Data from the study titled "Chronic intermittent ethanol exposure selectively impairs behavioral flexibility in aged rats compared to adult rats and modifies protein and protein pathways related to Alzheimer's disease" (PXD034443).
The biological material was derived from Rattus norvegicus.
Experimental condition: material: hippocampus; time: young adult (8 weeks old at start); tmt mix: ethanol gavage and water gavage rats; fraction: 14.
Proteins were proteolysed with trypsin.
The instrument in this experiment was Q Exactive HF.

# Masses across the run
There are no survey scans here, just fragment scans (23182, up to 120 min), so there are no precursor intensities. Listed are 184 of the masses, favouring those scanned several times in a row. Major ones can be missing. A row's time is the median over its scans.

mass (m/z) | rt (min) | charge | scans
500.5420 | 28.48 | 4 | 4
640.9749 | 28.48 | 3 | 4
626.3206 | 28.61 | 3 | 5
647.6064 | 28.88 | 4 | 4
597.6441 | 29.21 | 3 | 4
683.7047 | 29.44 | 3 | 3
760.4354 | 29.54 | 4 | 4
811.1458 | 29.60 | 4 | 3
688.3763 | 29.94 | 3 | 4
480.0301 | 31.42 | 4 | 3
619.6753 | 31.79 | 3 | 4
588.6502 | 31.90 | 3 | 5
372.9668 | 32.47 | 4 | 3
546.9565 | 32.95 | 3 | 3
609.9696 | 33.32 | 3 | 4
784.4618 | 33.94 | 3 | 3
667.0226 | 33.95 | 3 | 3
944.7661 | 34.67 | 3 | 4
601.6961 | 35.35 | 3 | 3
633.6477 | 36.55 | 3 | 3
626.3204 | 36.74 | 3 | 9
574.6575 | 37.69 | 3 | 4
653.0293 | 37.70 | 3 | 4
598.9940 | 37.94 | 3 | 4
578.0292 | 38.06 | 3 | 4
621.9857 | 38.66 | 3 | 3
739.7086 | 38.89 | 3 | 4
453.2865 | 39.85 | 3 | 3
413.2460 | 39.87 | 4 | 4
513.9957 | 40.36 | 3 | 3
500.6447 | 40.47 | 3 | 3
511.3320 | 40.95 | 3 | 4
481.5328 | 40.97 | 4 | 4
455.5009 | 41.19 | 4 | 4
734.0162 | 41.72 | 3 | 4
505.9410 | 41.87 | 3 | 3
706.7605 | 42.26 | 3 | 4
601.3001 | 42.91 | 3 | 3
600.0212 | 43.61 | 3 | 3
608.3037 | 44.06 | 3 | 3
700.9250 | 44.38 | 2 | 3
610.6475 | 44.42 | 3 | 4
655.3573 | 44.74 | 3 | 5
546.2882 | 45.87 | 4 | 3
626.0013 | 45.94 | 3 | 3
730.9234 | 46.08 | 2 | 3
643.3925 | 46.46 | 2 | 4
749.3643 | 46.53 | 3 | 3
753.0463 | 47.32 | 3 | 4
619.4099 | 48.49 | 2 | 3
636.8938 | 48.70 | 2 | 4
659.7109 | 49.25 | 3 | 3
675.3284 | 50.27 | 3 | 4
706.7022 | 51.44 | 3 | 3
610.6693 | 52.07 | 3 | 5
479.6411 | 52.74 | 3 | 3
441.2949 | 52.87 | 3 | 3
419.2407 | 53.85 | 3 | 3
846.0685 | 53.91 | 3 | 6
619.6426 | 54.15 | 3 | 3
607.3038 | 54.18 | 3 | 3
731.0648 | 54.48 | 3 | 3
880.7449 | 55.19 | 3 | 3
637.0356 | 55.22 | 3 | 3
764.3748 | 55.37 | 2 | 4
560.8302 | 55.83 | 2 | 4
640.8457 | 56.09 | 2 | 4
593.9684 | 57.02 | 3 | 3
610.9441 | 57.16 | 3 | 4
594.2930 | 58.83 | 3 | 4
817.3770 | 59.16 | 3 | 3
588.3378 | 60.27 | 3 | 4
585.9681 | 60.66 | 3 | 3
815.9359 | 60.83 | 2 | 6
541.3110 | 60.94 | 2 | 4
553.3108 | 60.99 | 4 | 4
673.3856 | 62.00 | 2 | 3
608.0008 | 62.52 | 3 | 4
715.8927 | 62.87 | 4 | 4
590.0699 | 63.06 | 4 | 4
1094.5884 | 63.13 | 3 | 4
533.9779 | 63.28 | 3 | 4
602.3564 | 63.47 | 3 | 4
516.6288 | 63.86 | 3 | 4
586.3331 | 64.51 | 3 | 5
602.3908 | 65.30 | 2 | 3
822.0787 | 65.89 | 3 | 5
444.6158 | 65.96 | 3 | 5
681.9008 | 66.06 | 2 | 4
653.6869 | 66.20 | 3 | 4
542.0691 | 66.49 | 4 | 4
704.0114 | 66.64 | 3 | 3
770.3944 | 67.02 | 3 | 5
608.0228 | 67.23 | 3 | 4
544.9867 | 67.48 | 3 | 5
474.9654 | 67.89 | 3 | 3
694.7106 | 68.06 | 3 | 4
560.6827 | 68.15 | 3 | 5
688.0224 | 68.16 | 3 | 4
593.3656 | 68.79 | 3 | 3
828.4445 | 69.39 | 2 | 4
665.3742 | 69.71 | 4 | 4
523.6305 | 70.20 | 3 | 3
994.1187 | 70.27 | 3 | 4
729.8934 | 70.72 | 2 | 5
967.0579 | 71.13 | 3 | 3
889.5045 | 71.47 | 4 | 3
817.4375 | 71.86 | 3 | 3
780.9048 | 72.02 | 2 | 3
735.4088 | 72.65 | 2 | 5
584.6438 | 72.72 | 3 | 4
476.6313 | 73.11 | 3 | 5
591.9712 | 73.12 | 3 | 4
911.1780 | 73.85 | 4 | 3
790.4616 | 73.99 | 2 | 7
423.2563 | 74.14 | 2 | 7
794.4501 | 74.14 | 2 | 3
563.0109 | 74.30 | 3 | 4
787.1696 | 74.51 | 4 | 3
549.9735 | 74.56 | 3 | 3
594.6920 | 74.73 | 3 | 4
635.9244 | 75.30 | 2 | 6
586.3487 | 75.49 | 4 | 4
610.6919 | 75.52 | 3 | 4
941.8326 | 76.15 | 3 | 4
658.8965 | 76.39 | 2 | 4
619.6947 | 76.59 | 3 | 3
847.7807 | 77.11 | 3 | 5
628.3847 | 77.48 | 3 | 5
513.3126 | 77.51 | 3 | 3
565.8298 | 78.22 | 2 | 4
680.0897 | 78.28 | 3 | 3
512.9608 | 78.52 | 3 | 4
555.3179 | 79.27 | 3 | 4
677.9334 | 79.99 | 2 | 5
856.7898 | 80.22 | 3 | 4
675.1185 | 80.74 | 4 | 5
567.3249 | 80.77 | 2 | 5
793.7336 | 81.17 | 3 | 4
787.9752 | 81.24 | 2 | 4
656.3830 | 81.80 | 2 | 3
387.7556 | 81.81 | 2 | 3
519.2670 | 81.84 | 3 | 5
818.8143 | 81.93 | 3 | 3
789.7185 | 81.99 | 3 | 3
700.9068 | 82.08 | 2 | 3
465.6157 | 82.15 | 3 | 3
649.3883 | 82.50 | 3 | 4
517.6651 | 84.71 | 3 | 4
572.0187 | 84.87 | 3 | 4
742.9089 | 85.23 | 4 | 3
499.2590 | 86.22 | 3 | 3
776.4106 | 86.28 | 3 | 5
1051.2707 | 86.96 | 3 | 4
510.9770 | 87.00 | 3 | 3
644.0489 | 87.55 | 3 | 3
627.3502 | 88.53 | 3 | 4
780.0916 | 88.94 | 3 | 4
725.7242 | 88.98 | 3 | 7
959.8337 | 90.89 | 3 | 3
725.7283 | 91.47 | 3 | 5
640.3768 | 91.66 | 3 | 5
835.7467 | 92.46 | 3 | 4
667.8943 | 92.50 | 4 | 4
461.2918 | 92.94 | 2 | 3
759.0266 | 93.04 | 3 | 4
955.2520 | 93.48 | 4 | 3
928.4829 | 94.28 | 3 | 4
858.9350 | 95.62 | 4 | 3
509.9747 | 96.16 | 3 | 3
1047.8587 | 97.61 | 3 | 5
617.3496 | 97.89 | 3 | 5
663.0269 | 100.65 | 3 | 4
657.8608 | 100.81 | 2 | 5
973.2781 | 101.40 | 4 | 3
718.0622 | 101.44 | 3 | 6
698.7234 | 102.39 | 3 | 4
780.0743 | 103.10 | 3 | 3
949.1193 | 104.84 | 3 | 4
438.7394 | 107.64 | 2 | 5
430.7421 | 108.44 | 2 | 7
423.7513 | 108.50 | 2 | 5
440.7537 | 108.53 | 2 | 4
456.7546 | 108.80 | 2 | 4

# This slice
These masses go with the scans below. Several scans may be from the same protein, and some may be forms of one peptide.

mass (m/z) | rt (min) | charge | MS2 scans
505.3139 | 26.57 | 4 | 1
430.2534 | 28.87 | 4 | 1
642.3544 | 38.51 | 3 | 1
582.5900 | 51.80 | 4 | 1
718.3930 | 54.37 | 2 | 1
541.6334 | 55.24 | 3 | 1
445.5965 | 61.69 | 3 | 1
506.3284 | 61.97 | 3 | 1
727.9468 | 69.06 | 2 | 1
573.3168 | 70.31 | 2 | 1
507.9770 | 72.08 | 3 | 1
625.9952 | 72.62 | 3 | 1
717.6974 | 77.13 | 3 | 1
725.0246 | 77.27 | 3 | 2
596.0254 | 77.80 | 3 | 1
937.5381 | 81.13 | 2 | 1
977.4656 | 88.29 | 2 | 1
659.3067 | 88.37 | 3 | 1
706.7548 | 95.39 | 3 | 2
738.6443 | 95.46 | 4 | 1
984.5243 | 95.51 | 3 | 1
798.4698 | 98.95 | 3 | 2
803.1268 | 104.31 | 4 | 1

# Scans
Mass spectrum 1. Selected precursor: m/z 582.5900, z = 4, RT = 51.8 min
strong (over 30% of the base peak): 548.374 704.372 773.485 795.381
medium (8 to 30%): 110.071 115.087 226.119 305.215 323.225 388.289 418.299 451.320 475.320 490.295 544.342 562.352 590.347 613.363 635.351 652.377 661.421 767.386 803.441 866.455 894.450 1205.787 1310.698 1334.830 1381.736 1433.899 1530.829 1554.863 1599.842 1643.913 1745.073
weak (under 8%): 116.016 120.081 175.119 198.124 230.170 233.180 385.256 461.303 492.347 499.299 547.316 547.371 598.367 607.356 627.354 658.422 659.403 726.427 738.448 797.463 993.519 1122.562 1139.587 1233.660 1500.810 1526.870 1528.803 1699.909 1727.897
Candidate: (tmtpro)-LGC(cam)C(cam)VVEK(tmtpro)PQPK(tmtpro), 0.99
From: CDC42 small effector protein 1 (Cdc42se1, Q5BJM7)
Labelled peaks:
  451.320 y1
  548.374 y2
  773.485 y4
  1205.787 y5
  1334.830 y6
  1433.899 y7
  418.299 b1
  475.320 b2
  635.351 b3
  795.381 b4
  894.450 b5
  993.519 b6
  1122.562 b7
  1554.863 b8
  658.422 y3-H2O
  659.403 y3-NH3
  607.356 a3
  767.386 a4
  866.455 a5
  1526.870 a8
  198.124 internal PQ-CO
  226.119 internal PQ
  544.342 internal EK(tmtpro)-H2O
  562.352 internal EK(tmtpro)
  661.421 internal VEK(tmtpro)
  305.215 cleaved tag

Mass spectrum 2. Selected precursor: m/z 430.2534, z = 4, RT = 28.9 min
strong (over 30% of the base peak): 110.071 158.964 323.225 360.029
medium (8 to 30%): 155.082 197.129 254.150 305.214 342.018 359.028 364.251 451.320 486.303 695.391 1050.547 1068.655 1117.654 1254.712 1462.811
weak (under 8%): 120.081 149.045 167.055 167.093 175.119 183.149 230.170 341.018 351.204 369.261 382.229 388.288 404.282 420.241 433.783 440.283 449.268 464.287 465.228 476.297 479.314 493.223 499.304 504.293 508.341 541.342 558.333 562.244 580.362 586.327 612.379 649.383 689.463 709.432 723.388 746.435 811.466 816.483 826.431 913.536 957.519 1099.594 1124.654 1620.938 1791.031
Candidate: unknown

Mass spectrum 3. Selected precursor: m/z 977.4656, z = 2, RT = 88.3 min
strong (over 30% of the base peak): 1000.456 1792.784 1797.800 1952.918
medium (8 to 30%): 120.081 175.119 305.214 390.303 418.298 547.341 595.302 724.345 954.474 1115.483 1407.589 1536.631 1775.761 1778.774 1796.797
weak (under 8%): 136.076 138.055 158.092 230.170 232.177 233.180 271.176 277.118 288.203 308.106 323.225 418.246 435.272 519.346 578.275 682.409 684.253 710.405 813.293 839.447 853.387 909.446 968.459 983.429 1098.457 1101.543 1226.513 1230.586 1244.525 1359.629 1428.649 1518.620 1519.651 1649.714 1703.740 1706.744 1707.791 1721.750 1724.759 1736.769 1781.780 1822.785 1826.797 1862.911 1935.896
Candidate: (tmtpro)-IEYEDFEEC(cam)FLR, 0.99
From: NADH dehydrogenase [ubiquinone] iron-sulfur protein 5 (rCG_31129, A6IS32)
Labelled peaks:
  175.119 y1
  288.203 y2
  435.272 y3
  595.302 y4
  724.345 y5
  853.387 y6
  1000.456 y7
  1115.483 y8
  1244.525 y9
  1407.589 y10
  1536.631 y11
  418.298 b1
  547.341 b2
  710.405 b3
  839.447 b4
  954.474 b5
  1101.543 b6
  1230.586 b7
  1359.629 b8
  1519.651 b9
  158.092 y1-NH3
  271.176 y2-NH3
  418.246 y3-NH3
  578.275 y4-NH3
  983.429 y7-NH3
  1098.457 y8-NH3
  1226.513 y9-H2O
  1518.620 y11-H2O
  390.303 a1
  519.346 a2
  682.409 a3
  968.459 precursor-H2O^2
  277.118 internal FE
  308.106 internal C(cam)F
  120.081 Imm-F
  136.076 Imm-Y
  305.214 cleaved tag

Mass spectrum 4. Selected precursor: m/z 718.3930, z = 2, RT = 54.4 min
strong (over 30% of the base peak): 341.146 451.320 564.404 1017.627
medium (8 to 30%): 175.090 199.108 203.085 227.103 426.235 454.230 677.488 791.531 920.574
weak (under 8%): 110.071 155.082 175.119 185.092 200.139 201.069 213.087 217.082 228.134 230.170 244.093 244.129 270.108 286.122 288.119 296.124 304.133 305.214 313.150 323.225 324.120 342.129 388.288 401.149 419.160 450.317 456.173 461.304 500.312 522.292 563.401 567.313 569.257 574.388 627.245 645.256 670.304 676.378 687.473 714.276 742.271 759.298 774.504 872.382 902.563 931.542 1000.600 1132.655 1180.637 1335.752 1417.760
Candidate: MATDPENIIK(tmtpro), 0.99
From: Synaptophysin (Syp, P07825)
Labelled peaks:
  451.320 y1
  564.404 y2
  677.488 y3
  791.531 y4
  920.574 y5
  1017.627 y6
  1132.655 y7
  203.085 b2
  304.133 b3
  419.160 b4
  645.256 b6
  759.298 b7
  872.382 b8
  774.504 y4-NH3
  902.563 y5-H2O
  1000.600 y6-NH3
  500.312 y6-H2O^2
  286.122 b3-H2O
  401.149 b4-H2O
  627.245 b6-H2O
  742.271 b7-NH3
  175.090 a2
  185.092 internal DP-CO
  199.108 internal PE-CO
  200.139 internal NI-CO
  213.087 internal DP
  217.082 internal TD
  227.103 internal PE
  228.134 internal NI
  244.093 internal EN
  270.108 internal ATD-H2O
  288.119 internal ATD
  324.120 internal DPE-H2O
  341.146 internal PEN
  342.129 internal DPE
  454.230 internal PENI
  456.173 internal DPEN
  567.313 internal PENII
  305.214 cleaved tag

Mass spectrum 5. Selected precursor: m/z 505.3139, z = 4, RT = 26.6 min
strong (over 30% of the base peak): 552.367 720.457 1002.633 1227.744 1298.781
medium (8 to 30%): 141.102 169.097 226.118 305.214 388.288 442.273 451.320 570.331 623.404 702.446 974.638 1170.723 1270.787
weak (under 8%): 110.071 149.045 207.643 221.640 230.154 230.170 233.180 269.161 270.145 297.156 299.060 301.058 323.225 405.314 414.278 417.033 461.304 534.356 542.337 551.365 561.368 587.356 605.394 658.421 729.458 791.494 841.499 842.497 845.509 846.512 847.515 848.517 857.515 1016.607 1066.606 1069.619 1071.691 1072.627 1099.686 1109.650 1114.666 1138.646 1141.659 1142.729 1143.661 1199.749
Candidate: (tmtpro)-HQK(tmtpro)PAGAPATK(tmtpro), 0.99
From: Signal recognition particle subunit SRP72 (Srp72, A0A8I5ZUX3)
Labelled peaks:
  451.320 y1
  552.367 y2
  623.404 y3
  720.457 y4
  791.494 y5
  848.517 y6
  1016.607 y8
  442.273 b1
  221.640 b1^2
  570.331 b2
  1002.633 b3
  1099.686 b4
  1170.723 b5
  1227.744 b6
  1298.781 b7
  534.356 y2-H2O
  605.394 y3-H2O
  702.446 y4-H2O
  414.278 a1
  542.337 a2
  974.638 a3
  1071.691 a4
  1142.729 a5
  1199.749 a6
  1270.787 a7
  141.102 internal PA-CO
  169.097 internal PA
  226.118 internal PAG
  270.145 internal PAT
  297.156 internal PAGA
  561.368 internal QK(tmtpro)
  658.421 internal QK(tmtpro)P
  729.458 internal QK(tmtpro)PA
  110.071 Imm-H
  305.214 cleaved tag

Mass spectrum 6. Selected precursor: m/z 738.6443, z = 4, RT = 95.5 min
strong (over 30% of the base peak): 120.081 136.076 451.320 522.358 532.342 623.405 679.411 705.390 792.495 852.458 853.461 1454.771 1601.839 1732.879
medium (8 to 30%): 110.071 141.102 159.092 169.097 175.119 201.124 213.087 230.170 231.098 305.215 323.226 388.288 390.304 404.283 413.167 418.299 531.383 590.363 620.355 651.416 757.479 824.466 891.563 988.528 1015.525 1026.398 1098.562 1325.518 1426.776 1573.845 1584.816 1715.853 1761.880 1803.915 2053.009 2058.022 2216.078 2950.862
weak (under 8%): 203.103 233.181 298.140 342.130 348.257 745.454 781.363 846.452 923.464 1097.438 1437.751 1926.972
Candidate: unidentified

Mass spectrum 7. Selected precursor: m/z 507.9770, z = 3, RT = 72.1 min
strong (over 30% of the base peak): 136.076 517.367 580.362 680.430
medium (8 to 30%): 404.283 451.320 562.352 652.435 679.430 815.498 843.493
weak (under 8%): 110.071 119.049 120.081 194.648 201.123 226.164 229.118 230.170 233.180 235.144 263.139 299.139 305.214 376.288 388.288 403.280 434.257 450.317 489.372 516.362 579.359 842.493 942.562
Candidate: (tmtpro)-VLYYVEK(tmtpro), 0.99
From: Immunoglobulin-like domain containing receptor 2 (Ildr2, D3ZGJ1)
Labelled peaks:
  451.320 y1
  226.164 y1^2
  580.362 y2
  679.430 y3
  842.493 y4
  404.283 b1
  517.367 b2
  680.430 b3
  843.493 b4
  942.562 b5
  562.352 y2-H2O
  376.288 a1
  489.372 a2
  652.435 a3
  815.498 a4
  201.123 internal VE-CO
  229.118 internal VE
  235.144 internal YV-CO
  263.139 internal YV
  136.076 Imm-Y
  305.214 cleaved tag

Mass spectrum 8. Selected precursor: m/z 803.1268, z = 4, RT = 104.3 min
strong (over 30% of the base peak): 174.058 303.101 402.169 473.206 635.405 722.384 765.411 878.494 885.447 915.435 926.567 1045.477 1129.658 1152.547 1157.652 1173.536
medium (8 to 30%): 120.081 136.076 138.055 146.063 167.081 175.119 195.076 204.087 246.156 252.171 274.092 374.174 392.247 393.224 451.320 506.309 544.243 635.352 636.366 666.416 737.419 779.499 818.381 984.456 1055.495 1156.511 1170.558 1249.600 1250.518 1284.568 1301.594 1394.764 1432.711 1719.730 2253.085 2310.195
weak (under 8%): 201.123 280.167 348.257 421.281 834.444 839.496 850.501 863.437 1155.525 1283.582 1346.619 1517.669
Candidate: (ac)-MEVAAGGGGGAGPPLLLSDSEQQC(cam)YSELFAR, 0.99
From: Similar to RalBP1 associated Eps domain containing protein 2 (RalBP1-interacting protein 2) (Predicted) (Reps2, A6K2P2)
Labelled peaks:
  175.119 y1
  246.156 y2
  393.224 y3
  506.309 y4
  635.352 y5
  722.384 y6
  885.447 y7
  1045.477 y8
  1173.536 y9
  1301.594 y10
  1517.669 y12
  1719.730 y14
  2253.085 y19
  174.058 b1
  303.101 b2
  402.169 b3
  473.206 b4
  544.243 b5
  1155.525 y9-H2O
  1156.511 y9-NH3
  1283.582 y10-H2O
  1284.568 y10-NH3
  146.063 a1
  374.174 a3
  201.123 internal LS
  421.281 internal PPLL
  120.081 Imm-F
  136.076 Imm-Y

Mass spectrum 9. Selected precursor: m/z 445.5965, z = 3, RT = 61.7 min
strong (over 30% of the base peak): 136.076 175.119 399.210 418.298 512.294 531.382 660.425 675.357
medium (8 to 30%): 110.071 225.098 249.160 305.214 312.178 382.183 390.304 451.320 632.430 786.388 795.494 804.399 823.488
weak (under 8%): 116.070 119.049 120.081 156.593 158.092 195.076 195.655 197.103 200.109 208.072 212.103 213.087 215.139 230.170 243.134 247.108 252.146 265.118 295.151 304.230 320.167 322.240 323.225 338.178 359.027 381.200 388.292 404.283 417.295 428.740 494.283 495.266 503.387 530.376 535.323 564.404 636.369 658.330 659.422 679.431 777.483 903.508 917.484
Candidate: (tmtpro)-ILEYISHR, 0.99
From: Endoribonuclease LACTB2 (Lactb2, Q561R9)
Labelled peaks:
  175.119 y1
  312.178 y2
  156.593 y2^2
  399.210 y3
  200.109 y3^2
  512.294 y4
  675.357 y5
  338.178 y5^2
  804.399 y6
  917.484 y7
  418.298 b1
  531.382 b2
  660.425 b3
  823.488 b4
  158.092 y1-NH3
  295.151 y2-NH3
  381.200 y3-H2O
  382.183 y3-NH3
  494.283 y4-H2O
  495.266 y4-NH3
  658.330 y5-NH3
  786.388 y6-H2O
  390.304 a1
  503.387 a2
  632.430 a3
  795.494 a4
  197.103 internal SH-CO
  215.139 internal LE-CO
  225.098 internal SH
  243.134 internal LE
  110.071 Imm-H
  136.076 Imm-Y
  305.214 cleaved tag

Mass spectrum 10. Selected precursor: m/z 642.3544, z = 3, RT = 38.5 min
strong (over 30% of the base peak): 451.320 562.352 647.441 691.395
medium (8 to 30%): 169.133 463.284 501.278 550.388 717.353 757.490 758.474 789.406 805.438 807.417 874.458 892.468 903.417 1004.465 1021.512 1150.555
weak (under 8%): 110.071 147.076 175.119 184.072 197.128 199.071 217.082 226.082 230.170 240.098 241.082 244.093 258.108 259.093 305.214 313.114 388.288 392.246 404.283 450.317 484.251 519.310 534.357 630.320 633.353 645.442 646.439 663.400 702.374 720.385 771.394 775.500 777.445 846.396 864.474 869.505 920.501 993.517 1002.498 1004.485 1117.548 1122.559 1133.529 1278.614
Candidate: (tmtpro)-SAVENSEEQPVK(tmtpro), 0.99
From: PX domain-containing protein kinase-like protein (Pxk, Q4FZZ1)
Labelled peaks:
  451.320 y1
  550.388 y2
  647.441 y3
  775.500 y4
  392.246 b1
  463.284 b2
  562.352 b3
  691.395 b4
  805.438 b5
  892.468 b6
  1021.512 b7
  1150.555 b8
  1278.614 b9
  757.490 y4-H2O
  758.474 y4-NH3
  874.458 b6-H2O
  1004.485 b7-NH3
  1133.529 b8-NH3
  534.357 a3
  663.400 a4
  777.445 a5
  864.474 a6
  993.517 a7
  1122.559 a8
  169.133 internal PV-CO
  197.128 internal PV
  199.071 internal SE-H2O
  217.082 internal SE
  226.082 internal EN-H2O
  240.098 internal EQ-H2O
  241.082 internal EE-H2O
  244.093 internal EN
  258.108 internal EQ
  259.093 internal EE
  305.214 cleaved tag

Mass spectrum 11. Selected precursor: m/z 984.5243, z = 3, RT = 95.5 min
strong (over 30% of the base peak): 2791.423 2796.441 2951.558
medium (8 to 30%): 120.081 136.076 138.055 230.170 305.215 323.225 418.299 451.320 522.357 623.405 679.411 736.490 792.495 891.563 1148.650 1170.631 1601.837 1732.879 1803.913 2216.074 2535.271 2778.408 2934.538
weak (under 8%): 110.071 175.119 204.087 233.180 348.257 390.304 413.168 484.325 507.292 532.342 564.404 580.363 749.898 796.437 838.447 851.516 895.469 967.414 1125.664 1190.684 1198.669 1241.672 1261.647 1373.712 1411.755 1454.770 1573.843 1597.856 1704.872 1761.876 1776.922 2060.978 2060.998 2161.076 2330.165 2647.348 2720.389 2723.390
Candidate: no reliable match

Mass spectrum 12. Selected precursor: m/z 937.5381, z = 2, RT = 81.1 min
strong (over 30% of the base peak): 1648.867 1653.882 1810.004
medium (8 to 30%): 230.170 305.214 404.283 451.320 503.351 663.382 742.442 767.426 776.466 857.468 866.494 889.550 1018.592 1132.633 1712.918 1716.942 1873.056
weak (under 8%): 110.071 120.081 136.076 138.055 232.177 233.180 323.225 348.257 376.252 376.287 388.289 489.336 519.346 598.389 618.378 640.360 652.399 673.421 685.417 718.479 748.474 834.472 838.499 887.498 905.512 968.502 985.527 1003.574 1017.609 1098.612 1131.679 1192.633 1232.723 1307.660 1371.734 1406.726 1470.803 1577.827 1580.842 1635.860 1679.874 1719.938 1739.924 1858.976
Candidate: (tmtpro)-VVC(cam)LIQN(deam)GSFK(tmtpro), 0.99
From: Signal recognition particle subunit SRP72 (Srp72, A0A8I5ZUX3)
Labelled peaks:
  451.320 y1
  598.389 y2
  685.417 y3
  742.442 y4
  857.468 y5
  985.527 y6
  1098.612 y7
  1371.734 y9
  1470.803 y10
  404.283 b1
  503.351 b2
  663.382 b3
  776.466 b4
  889.550 b5
  1017.609 b6
  1132.633 b7
  968.502 y6-NH3
  1406.726 b10-NH3
  376.287 a1
  748.474 a4
  120.081 Imm-F
  305.214 cleaved tag

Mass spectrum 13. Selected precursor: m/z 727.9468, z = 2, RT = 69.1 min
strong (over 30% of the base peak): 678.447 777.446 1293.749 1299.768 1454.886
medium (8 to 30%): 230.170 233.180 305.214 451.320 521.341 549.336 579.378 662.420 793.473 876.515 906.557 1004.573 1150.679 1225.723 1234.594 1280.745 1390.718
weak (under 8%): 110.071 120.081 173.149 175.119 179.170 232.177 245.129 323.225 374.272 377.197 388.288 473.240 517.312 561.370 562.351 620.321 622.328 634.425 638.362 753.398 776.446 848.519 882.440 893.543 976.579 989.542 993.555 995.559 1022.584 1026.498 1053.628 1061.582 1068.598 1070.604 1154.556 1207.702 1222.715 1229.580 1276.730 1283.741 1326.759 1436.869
Candidate: (tmtpro)-PFLDVQK(tmtpro), 0.99
From: NADH dehydrogenase [ubiquinone] iron-sulfur protein 5 (rCG_31129, A6IS32)
Labelled peaks:
  451.320 y1
  579.378 y2
  678.447 y3
  793.473 y4
  906.557 y5
  1053.628 y6
  549.336 b2
  662.420 b3
  777.446 b4
  876.515 b5
  1004.573 b6
  561.370 y2-H2O
  562.351 y2-NH3
  776.446 y4-NH3
  374.272 a1
  521.341 a2
  634.425 a3
  848.519 a5
  976.579 a6
  1454.886 precursor
  120.081 Imm-F
  305.214 cleaved tag

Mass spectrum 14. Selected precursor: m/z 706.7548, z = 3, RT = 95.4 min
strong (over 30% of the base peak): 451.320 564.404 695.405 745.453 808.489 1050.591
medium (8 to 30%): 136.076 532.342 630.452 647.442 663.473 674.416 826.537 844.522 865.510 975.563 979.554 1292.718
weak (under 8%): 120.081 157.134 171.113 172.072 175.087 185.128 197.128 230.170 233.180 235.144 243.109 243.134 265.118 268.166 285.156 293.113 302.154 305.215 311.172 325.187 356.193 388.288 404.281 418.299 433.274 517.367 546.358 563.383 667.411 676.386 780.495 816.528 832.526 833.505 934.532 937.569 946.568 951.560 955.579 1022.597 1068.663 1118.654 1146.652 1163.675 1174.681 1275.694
Candidate: (tmtpro)-QVYIGNALEYVLK(tmtpro), 0.99
From: Collagen alpha-3(VI) chain (Col6a3, A0A8I6AHL9)
Labelled peaks:
  451.320 y1
  564.404 y2
  663.473 y3
  826.537 y4
  955.579 y5
  1068.663 y6
  433.274 b1
  532.342 b2
  695.405 b3
  808.489 b4
  865.510 b5
  979.554 b6
  1050.591 b7
  1163.675 b8
  1292.718 b9
  937.569 y5-H2O
  1146.652 b8-NH3
  1275.694 b9-NH3
  667.411 a3
  780.495 a4
  951.560 a6
  1022.597 a7
  157.134 internal AL-CO
  171.113 internal IG
  172.072 internal GN
  185.128 internal AL
  243.109 internal GNA
  243.134 internal LE
  265.118 internal EY-CO
  285.156 internal IGN
  293.113 internal EY
  356.193 internal IGNA
  136.076 Imm-Y
  305.215 cleaved tag

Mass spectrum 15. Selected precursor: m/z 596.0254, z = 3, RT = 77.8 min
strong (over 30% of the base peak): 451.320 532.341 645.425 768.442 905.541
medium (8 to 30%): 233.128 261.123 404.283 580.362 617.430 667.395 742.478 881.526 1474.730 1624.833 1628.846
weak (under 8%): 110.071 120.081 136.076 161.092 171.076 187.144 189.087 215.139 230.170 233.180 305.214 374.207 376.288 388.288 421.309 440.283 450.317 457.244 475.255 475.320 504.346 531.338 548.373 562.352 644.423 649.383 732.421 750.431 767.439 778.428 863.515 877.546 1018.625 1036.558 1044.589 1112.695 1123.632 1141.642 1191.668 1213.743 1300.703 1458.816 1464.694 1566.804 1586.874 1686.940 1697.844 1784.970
Candidate: (tmtpro)-VQIPYLTSEK(tmtpro), 0.99
From: Similar to RalBP1 associated Eps domain containing protein 2 (RalBP1-interacting protein 2) (Predicted) (Reps2, A6K2P2)
Labelled peaks:
  451.320 y1
  580.362 y2
  667.395 y3
  768.442 y4
  881.526 y5
  1044.589 y6
  1141.642 y7
  404.283 b1
  532.341 b2
  645.425 b3
  742.478 b4
  905.541 b5
  1018.625 b6
  562.352 y2-H2O
  649.383 y3-H2O
  750.431 y4-H2O
  863.515 y5-H2O
  1123.632 y7-H2O
  376.288 a1
  504.346 a2
  617.430 a3
  877.546 a5
  161.092 internal TS-CO
  171.076 internal TS-H2O
  187.144 internal LT-CO
  189.087 internal TS
  215.139 internal LT
  233.128 internal PY-CO
  261.123 internal PY
  374.207 internal IPY
  475.255 internal PYLT
  136.076 Imm-Y
  305.214 cleaved tag

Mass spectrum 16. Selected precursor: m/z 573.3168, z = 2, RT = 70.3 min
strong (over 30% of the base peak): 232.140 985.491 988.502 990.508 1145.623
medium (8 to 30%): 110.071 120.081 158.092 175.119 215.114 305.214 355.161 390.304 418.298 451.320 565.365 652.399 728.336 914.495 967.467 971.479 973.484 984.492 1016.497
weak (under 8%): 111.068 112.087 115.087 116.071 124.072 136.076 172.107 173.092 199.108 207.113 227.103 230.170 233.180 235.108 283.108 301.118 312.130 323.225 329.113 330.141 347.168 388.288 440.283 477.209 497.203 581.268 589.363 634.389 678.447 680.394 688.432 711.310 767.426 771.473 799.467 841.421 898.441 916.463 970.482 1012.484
Candidate: (tmtpro)-IFSFDGR, 0.99
From: Collagen alpha-1(XVIII) chain (Col18a1, A0A8I6GLR1)
Labelled peaks:
  175.119 y1
  232.140 y2
  347.168 y3
  581.268 y5
  728.336 y6
  418.298 b1
  565.365 b2
  652.399 b3
  799.467 b4
  914.495 b5
  158.092 y1-NH3
  215.114 y2-NH3
  330.141 y3-NH3
  477.209 y4-NH3
  711.310 y6-NH3
  634.389 b3-H2O
  390.304 a1
  771.473 a4
  1145.623 precursor
  497.203 internal FSFD
  112.087 Imm-R-NH3
  120.081 Imm-F
  305.214 cleaved tag

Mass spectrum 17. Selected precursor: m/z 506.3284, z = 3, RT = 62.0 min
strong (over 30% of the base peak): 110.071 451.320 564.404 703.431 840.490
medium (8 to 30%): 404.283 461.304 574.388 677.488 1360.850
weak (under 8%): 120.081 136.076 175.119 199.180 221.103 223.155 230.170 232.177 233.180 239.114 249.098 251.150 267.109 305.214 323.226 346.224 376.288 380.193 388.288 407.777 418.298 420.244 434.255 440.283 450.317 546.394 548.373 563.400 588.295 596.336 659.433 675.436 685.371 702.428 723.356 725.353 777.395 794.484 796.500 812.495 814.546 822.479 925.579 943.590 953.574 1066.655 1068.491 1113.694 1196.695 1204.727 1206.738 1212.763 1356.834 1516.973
Candidate: (tmtpro)-VGIEHLLK(tmtpro), 0.99
From: Collagen alpha-3(VI) chain (Col6a3, A0A8I6AHL9)
Labelled peaks:
  451.320 y1
  564.404 y2
  677.488 y3
  814.546 y4
  407.777 y4^2
  943.590 y5
  1113.694 y7
  404.283 b1
  461.304 b2
  574.388 b3
  703.431 b4
  840.490 b5
  953.574 b6
  1066.655 b7
  925.579 y5-H2O
  822.479 b5-H2O
  376.288 a1
  546.394 a3
  675.436 a4
  812.495 a5
  1516.973 precursor
  223.155 internal HL-CO
  239.114 internal EH-CO
  249.098 internal EH-H2O
  251.150 internal HL
  267.109 internal EH
  380.193 internal IEH
  110.071 Imm-H
  305.214 cleaved tag

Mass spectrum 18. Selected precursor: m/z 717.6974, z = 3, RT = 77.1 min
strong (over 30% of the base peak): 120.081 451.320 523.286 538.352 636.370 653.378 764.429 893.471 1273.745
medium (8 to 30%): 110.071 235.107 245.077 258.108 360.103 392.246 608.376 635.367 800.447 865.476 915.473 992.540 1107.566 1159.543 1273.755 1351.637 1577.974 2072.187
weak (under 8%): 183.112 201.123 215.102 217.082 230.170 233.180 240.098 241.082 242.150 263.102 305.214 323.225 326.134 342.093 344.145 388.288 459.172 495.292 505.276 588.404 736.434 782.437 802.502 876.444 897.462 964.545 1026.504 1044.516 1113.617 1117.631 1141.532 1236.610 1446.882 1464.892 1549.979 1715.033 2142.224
Candidate: (tmtpro)-SMIQEVDEDFDSK(tmtpro), 0.99
From: EF-hand domain-containing protein D2 (Efhd2, Q4FZY0)
Labelled peaks:
  451.320 y1
  538.352 y2
  653.378 y3
  800.447 y4
  915.473 y5
  1044.516 y6
  1159.543 y7
  392.246 b1
  523.286 b2
  636.370 b3
  764.429 b4
  893.471 b5
  992.540 b6
  1107.566 b7
  1236.610 b8
  1351.637 b9
  635.367 y3-H2O
  782.437 y4-H2O
  897.462 y5-H2O
  1026.504 y6-H2O
  1141.532 y7-H2O
  505.276 b2-H2O
  876.444 b5-NH3
  495.292 a2
  608.376 a3
  736.434 a4
  865.476 a5
  964.545 a6
  215.102 internal VD
  217.082 internal DE-CO
  235.107 internal DF-CO
  240.098 internal QE-H2O
  242.150 internal IQ
  245.077 internal DE
  258.108 internal QE
  263.102 internal DF
  326.134 internal EVD-H2O
  342.093 internal DED-H2O
  344.145 internal EVD
  360.103 internal DED
  459.172 internal VDED
  120.081 Imm-F
  305.214 cleaved tag

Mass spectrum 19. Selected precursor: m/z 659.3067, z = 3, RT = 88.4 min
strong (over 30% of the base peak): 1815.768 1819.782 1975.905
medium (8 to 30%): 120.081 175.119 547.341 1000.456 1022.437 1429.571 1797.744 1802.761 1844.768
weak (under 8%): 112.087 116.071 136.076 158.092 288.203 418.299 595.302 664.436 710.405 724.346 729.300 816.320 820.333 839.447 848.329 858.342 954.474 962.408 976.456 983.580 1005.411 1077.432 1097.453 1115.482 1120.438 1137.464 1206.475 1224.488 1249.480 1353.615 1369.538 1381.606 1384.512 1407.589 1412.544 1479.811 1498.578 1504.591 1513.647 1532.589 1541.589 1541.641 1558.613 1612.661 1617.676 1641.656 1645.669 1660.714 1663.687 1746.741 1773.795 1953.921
Compared with scan 3, the neutral mass is about 21.98 Da heavier. The peaks in common include scan 3's b2, b3, b4, y1, y2, y4, y5 and y7. Shifted by that mass: scan 3's b5 to 976.456, b8 to 1381.606, b9 to 1541.641, y8 to 1137.464, y10 to 1429.571.
Candidate: (tmtpro)-IEYEDFEEC(cam)FLR plus a sodium ion in place of a proton (+21.982 Da), site not determined, 0.90
From: NADH dehydrogenase [ubiquinone] iron-sulfur protein 5 (rCG_31129, A6IS32)
Labelled peaks:
  175.119 y1
  288.203 y2
  595.302 y4
  724.346 y5
  1000.456 y7
  1137.464 y8
  1429.571 y10
  1558.613 y11
  418.299 b1
  547.341 b2
  710.405 b3
  839.447 b4
  976.456 b5
  1381.606 b8
  1541.641 b9
  158.092 y1-NH3
  1120.438 y8-NH3
  1249.480 y9-NH3
  1412.544 y10-NH3
  1541.589 y11-NH3
  1353.615 a8
  1513.647 a9
  1975.905 precursor
  112.087 Imm-R-NH3
  120.081 Imm-F
  136.076 Imm-Y

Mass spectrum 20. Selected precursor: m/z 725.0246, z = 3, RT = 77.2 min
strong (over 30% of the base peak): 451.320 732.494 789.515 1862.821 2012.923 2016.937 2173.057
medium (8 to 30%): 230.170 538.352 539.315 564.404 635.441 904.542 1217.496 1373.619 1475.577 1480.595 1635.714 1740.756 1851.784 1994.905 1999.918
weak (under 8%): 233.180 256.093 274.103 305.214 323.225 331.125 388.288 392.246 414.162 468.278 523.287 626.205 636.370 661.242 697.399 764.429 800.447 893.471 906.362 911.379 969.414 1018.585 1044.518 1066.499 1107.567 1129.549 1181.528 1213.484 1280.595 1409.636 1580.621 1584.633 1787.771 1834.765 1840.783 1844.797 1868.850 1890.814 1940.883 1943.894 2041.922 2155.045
Against scan 18, the neutral mass is about 21.98 Da heavier. Shared peaks include that scan's b2, b3, b4, b5, b7, y1, y2 and y4. Shifted by that mass: that scan's b9 to 1373.619, y6 to 1066.499, y7 to 1181.528.
Candidate: (tmtpro)-SMIQEVDEDFDSK(tmtpro), carrying a sodium ion in place of a proton (+21.982 Da) at an undetermined site, 0.90
From: EF-hand domain-containing protein D2 (Efhd2, Q4FZY0)
Labelled peaks:
  451.320 y1
  538.352 y2
  800.447 y4
  1066.499 y6
  1181.528 y7
  1280.595 y8
  1409.636 y9
  392.246 b1
  523.287 b2
  636.370 b3
  764.429 b4
  893.471 b5
  1107.567 b7
  1373.619 b9
  1635.714 b11
  2173.057 precursor
  305.214 cleaved tag

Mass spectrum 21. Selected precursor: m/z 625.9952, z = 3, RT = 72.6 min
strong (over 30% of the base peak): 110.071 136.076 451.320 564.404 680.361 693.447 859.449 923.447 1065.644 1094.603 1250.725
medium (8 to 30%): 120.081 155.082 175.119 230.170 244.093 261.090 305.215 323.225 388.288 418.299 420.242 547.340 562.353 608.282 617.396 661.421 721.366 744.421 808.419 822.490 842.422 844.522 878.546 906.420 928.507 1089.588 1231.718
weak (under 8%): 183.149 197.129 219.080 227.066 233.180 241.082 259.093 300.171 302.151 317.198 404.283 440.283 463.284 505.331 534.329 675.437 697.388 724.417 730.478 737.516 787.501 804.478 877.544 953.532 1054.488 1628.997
Candidate: (tmtpro)-DLM(ox)QDMEELK(tmtpro), 0.99
From: CAP-Gly domain-containing linker protein 1 (Clip1, Q9JK25)
Labelled peaks:
  451.320 y1
  564.404 y2
  693.447 y3
  822.490 y4
  953.532 y5
  420.242 b1
  680.361 b3
  808.419 b4
  923.447 b5
  1054.488 b6
  675.437 y3-H2O
  804.478 y4-H2O
  744.421 b4-CH4SO
  859.449 b5-CH4SO
  906.420 b5-NH3
  505.331 a2
  305.215 cleaved tag

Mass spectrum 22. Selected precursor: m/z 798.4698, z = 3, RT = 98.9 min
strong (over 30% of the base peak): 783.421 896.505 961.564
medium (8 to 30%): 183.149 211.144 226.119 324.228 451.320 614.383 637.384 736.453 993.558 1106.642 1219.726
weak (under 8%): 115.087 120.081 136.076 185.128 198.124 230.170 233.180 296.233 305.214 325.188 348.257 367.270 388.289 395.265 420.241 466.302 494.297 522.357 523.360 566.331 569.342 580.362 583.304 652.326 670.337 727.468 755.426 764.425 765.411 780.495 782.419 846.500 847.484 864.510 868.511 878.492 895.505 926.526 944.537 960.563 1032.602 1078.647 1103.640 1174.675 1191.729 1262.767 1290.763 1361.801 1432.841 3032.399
Candidate: (tmtpro)-DYSLLPLLAAAPQVGEK(tmtpro), 0.99
From: Coilin (Coil, A0ABK0LLE4)
Labelled peaks:
  451.320 y1
  580.362 y2
  637.384 y3
  736.453 y4
  864.510 y5
  961.564 y6
  1032.602 y7
  1103.640 y8
  1174.675 y9
  420.241 b1
  583.304 b2
  670.337 b3
  783.421 b4
  896.505 b5
  993.558 b6
  1106.642 b7
  1219.726 b8
  1290.763 b9
  1361.801 b10
  1432.841 b11
  846.500 y5-H2O
  847.484 y5-NH3
  944.537 y6-NH3
  652.326 b3-H2O
  765.411 b4-H2O
  878.492 b5-H2O
  755.426 a4
  868.511 a5
  1078.647 a7
  1191.729 a8
  1262.767 a9
  183.149 internal LP-CO
  185.128 internal LA
  198.124 internal PQ-CO
  211.144 internal LP
  226.119 internal PQ
  324.228 internal LLP
  325.188 internal PQV
  395.265 internal PLLA
  466.302 internal PLLAA
  136.076 Imm-Y
  305.214 cleaved tag

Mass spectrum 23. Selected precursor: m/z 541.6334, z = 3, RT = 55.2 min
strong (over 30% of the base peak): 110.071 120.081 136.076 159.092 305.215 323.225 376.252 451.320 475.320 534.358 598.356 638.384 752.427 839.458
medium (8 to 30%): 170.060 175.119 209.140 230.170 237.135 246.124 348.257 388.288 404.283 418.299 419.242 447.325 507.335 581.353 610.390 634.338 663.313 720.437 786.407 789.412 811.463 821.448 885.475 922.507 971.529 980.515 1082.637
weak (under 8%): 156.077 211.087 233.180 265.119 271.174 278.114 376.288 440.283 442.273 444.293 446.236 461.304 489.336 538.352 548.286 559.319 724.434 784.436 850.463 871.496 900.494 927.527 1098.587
Candidate: (tmtpro)-AVYNSWM(ox)K(tmtpro), 0.99
From: Peroxisomal trans-2-enoyl-CoA reductase (Pecr, Q9WVK3)
Labelled peaks:
  451.320 y1
  598.356 y2
  784.436 y3
  376.252 b1
  475.320 b2
  638.384 b3
  752.427 b4
  839.458 b5
  534.358 y2-CH4SO
  720.437 y3-CH4SO
  821.448 b5-H2O
  348.257 a1
  447.325 a2
  610.390 a3
  724.434 a4
  811.463 a5
  278.114 internal YN
  136.076 Imm-Y
  159.092 Imm-W
  305.215 cleaved tag

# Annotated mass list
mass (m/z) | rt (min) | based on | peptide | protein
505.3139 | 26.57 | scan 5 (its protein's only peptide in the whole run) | (tmtpro)-HQK(tmtpro)PAGAPATK(tmtpro) | Srp72 (rests on one peptide)
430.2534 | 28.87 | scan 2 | unassigned | -
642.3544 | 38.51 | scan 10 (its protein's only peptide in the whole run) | (tmtpro)-SAVENSEEQPVK(tmtpro) | Pxk (rests on one peptide)
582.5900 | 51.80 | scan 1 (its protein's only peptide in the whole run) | (tmtpro)-LGC(cam)C(cam)VVEK(tmtpro)PQPK(tmtpro) | Cdc42se1 (rests on one peptide)
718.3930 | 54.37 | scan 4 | MATDPENIIK(tmtpro) | Syp
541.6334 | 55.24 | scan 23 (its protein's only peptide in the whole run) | (tmtpro)-AVYNSWM(ox)K(tmtpro) | Pecr (rests on one peptide)
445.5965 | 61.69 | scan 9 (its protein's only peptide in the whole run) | (tmtpro)-ILEYISHR | Lactb2 (rests on one peptide)
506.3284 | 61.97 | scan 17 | (tmtpro)-VGIEHLLK(tmtpro) | Col6a3
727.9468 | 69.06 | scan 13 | (tmtpro)-PFLDVQK(tmtpro) | NADH dehydrogenase [ubiquinone] iron-sulfur protein 5 (A6IS32)
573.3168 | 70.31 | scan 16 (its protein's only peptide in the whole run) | (tmtpro)-IFSFDGR | Col18a1 (rests on one peptide)
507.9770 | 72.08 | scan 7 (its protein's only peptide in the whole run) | (tmtpro)-VLYYVEK(tmtpro) | Ildr2 (rests on one peptide)
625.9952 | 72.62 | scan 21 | (tmtpro)-DLM(ox)QDMEELK(tmtpro) | Clip1
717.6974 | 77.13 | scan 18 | (tmtpro)-SMIQEVDEDFDSK(tmtpro) | Efhd2
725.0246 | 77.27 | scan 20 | (tmtpro)-SMIQEVDEDFDSK(tmtpro) + a sodium ion in place of a proton (+21.982 Da) (site open) | Efhd2
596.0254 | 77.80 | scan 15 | (tmtpro)-VQIPYLTSEK(tmtpro) | Reps2
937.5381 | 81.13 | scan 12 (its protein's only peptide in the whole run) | (tmtpro)-VVC(cam)LIQN(deam)GSFK(tmtpro) | Srp72 (rests on one peptide)
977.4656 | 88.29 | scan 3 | (tmtpro)-IEYEDFEEC(cam)FLR | NADH dehydrogenase [ubiquinone] iron-sulfur protein 5 (A6IS32)
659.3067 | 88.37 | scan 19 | (tmtpro)-IEYEDFEEC(cam)FLR and a sodium ion in place of a proton (+21.982 Da), position not fixed by the fragments | NADH dehydrogenase [ubiquinone] iron-sulfur protein 5 (A6IS32)
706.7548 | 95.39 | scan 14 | (tmtpro)-QVYIGNALEYVLK(tmtpro) | Col6a3
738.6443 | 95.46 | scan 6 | unassigned | -
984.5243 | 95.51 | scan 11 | unassigned | -
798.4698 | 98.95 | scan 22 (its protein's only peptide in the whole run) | (tmtpro)-DYSLLPLLAAAPQVGEK(tmtpro) | Coil (rests on one peptide)
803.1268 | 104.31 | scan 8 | (ac)-MEVAAGGGGGAGPPLLLSDSEQQC(cam)YSELFAR | Reps2

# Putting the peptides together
- Scans 3, 13 and 19: 2 peptides of NADH dehydrogenase [ubiquinone] iron-sulfur protein 5 (rCG_31129, A6IS32). These scans cover residues 42-48 and 98-109 of its 146 residues.
- Scans 5 and 12: 2 peptides of Signal recognition particle subunit SRP72 (Srp72, A0A8I5ZUX3). These scans cover residues 52-62 and 677-687 of its 702 residues.
- Scans 8 and 15: 2 peptides of Similar to RalBP1 associated Eps domain containing protein 2 (RalBP1-interacting protein 2) (Predicted) (Reps2, A6K2P2). These scans cover residues 1-31 and 148-157 of its 649 residues.
- Scans 14 and 17: 2 peptides of Collagen alpha-3(VI) chain (Col6a3, A0A8I6AHL9). These scans cover residues 1307-1319 and 1718-1725 of its 3316 residues.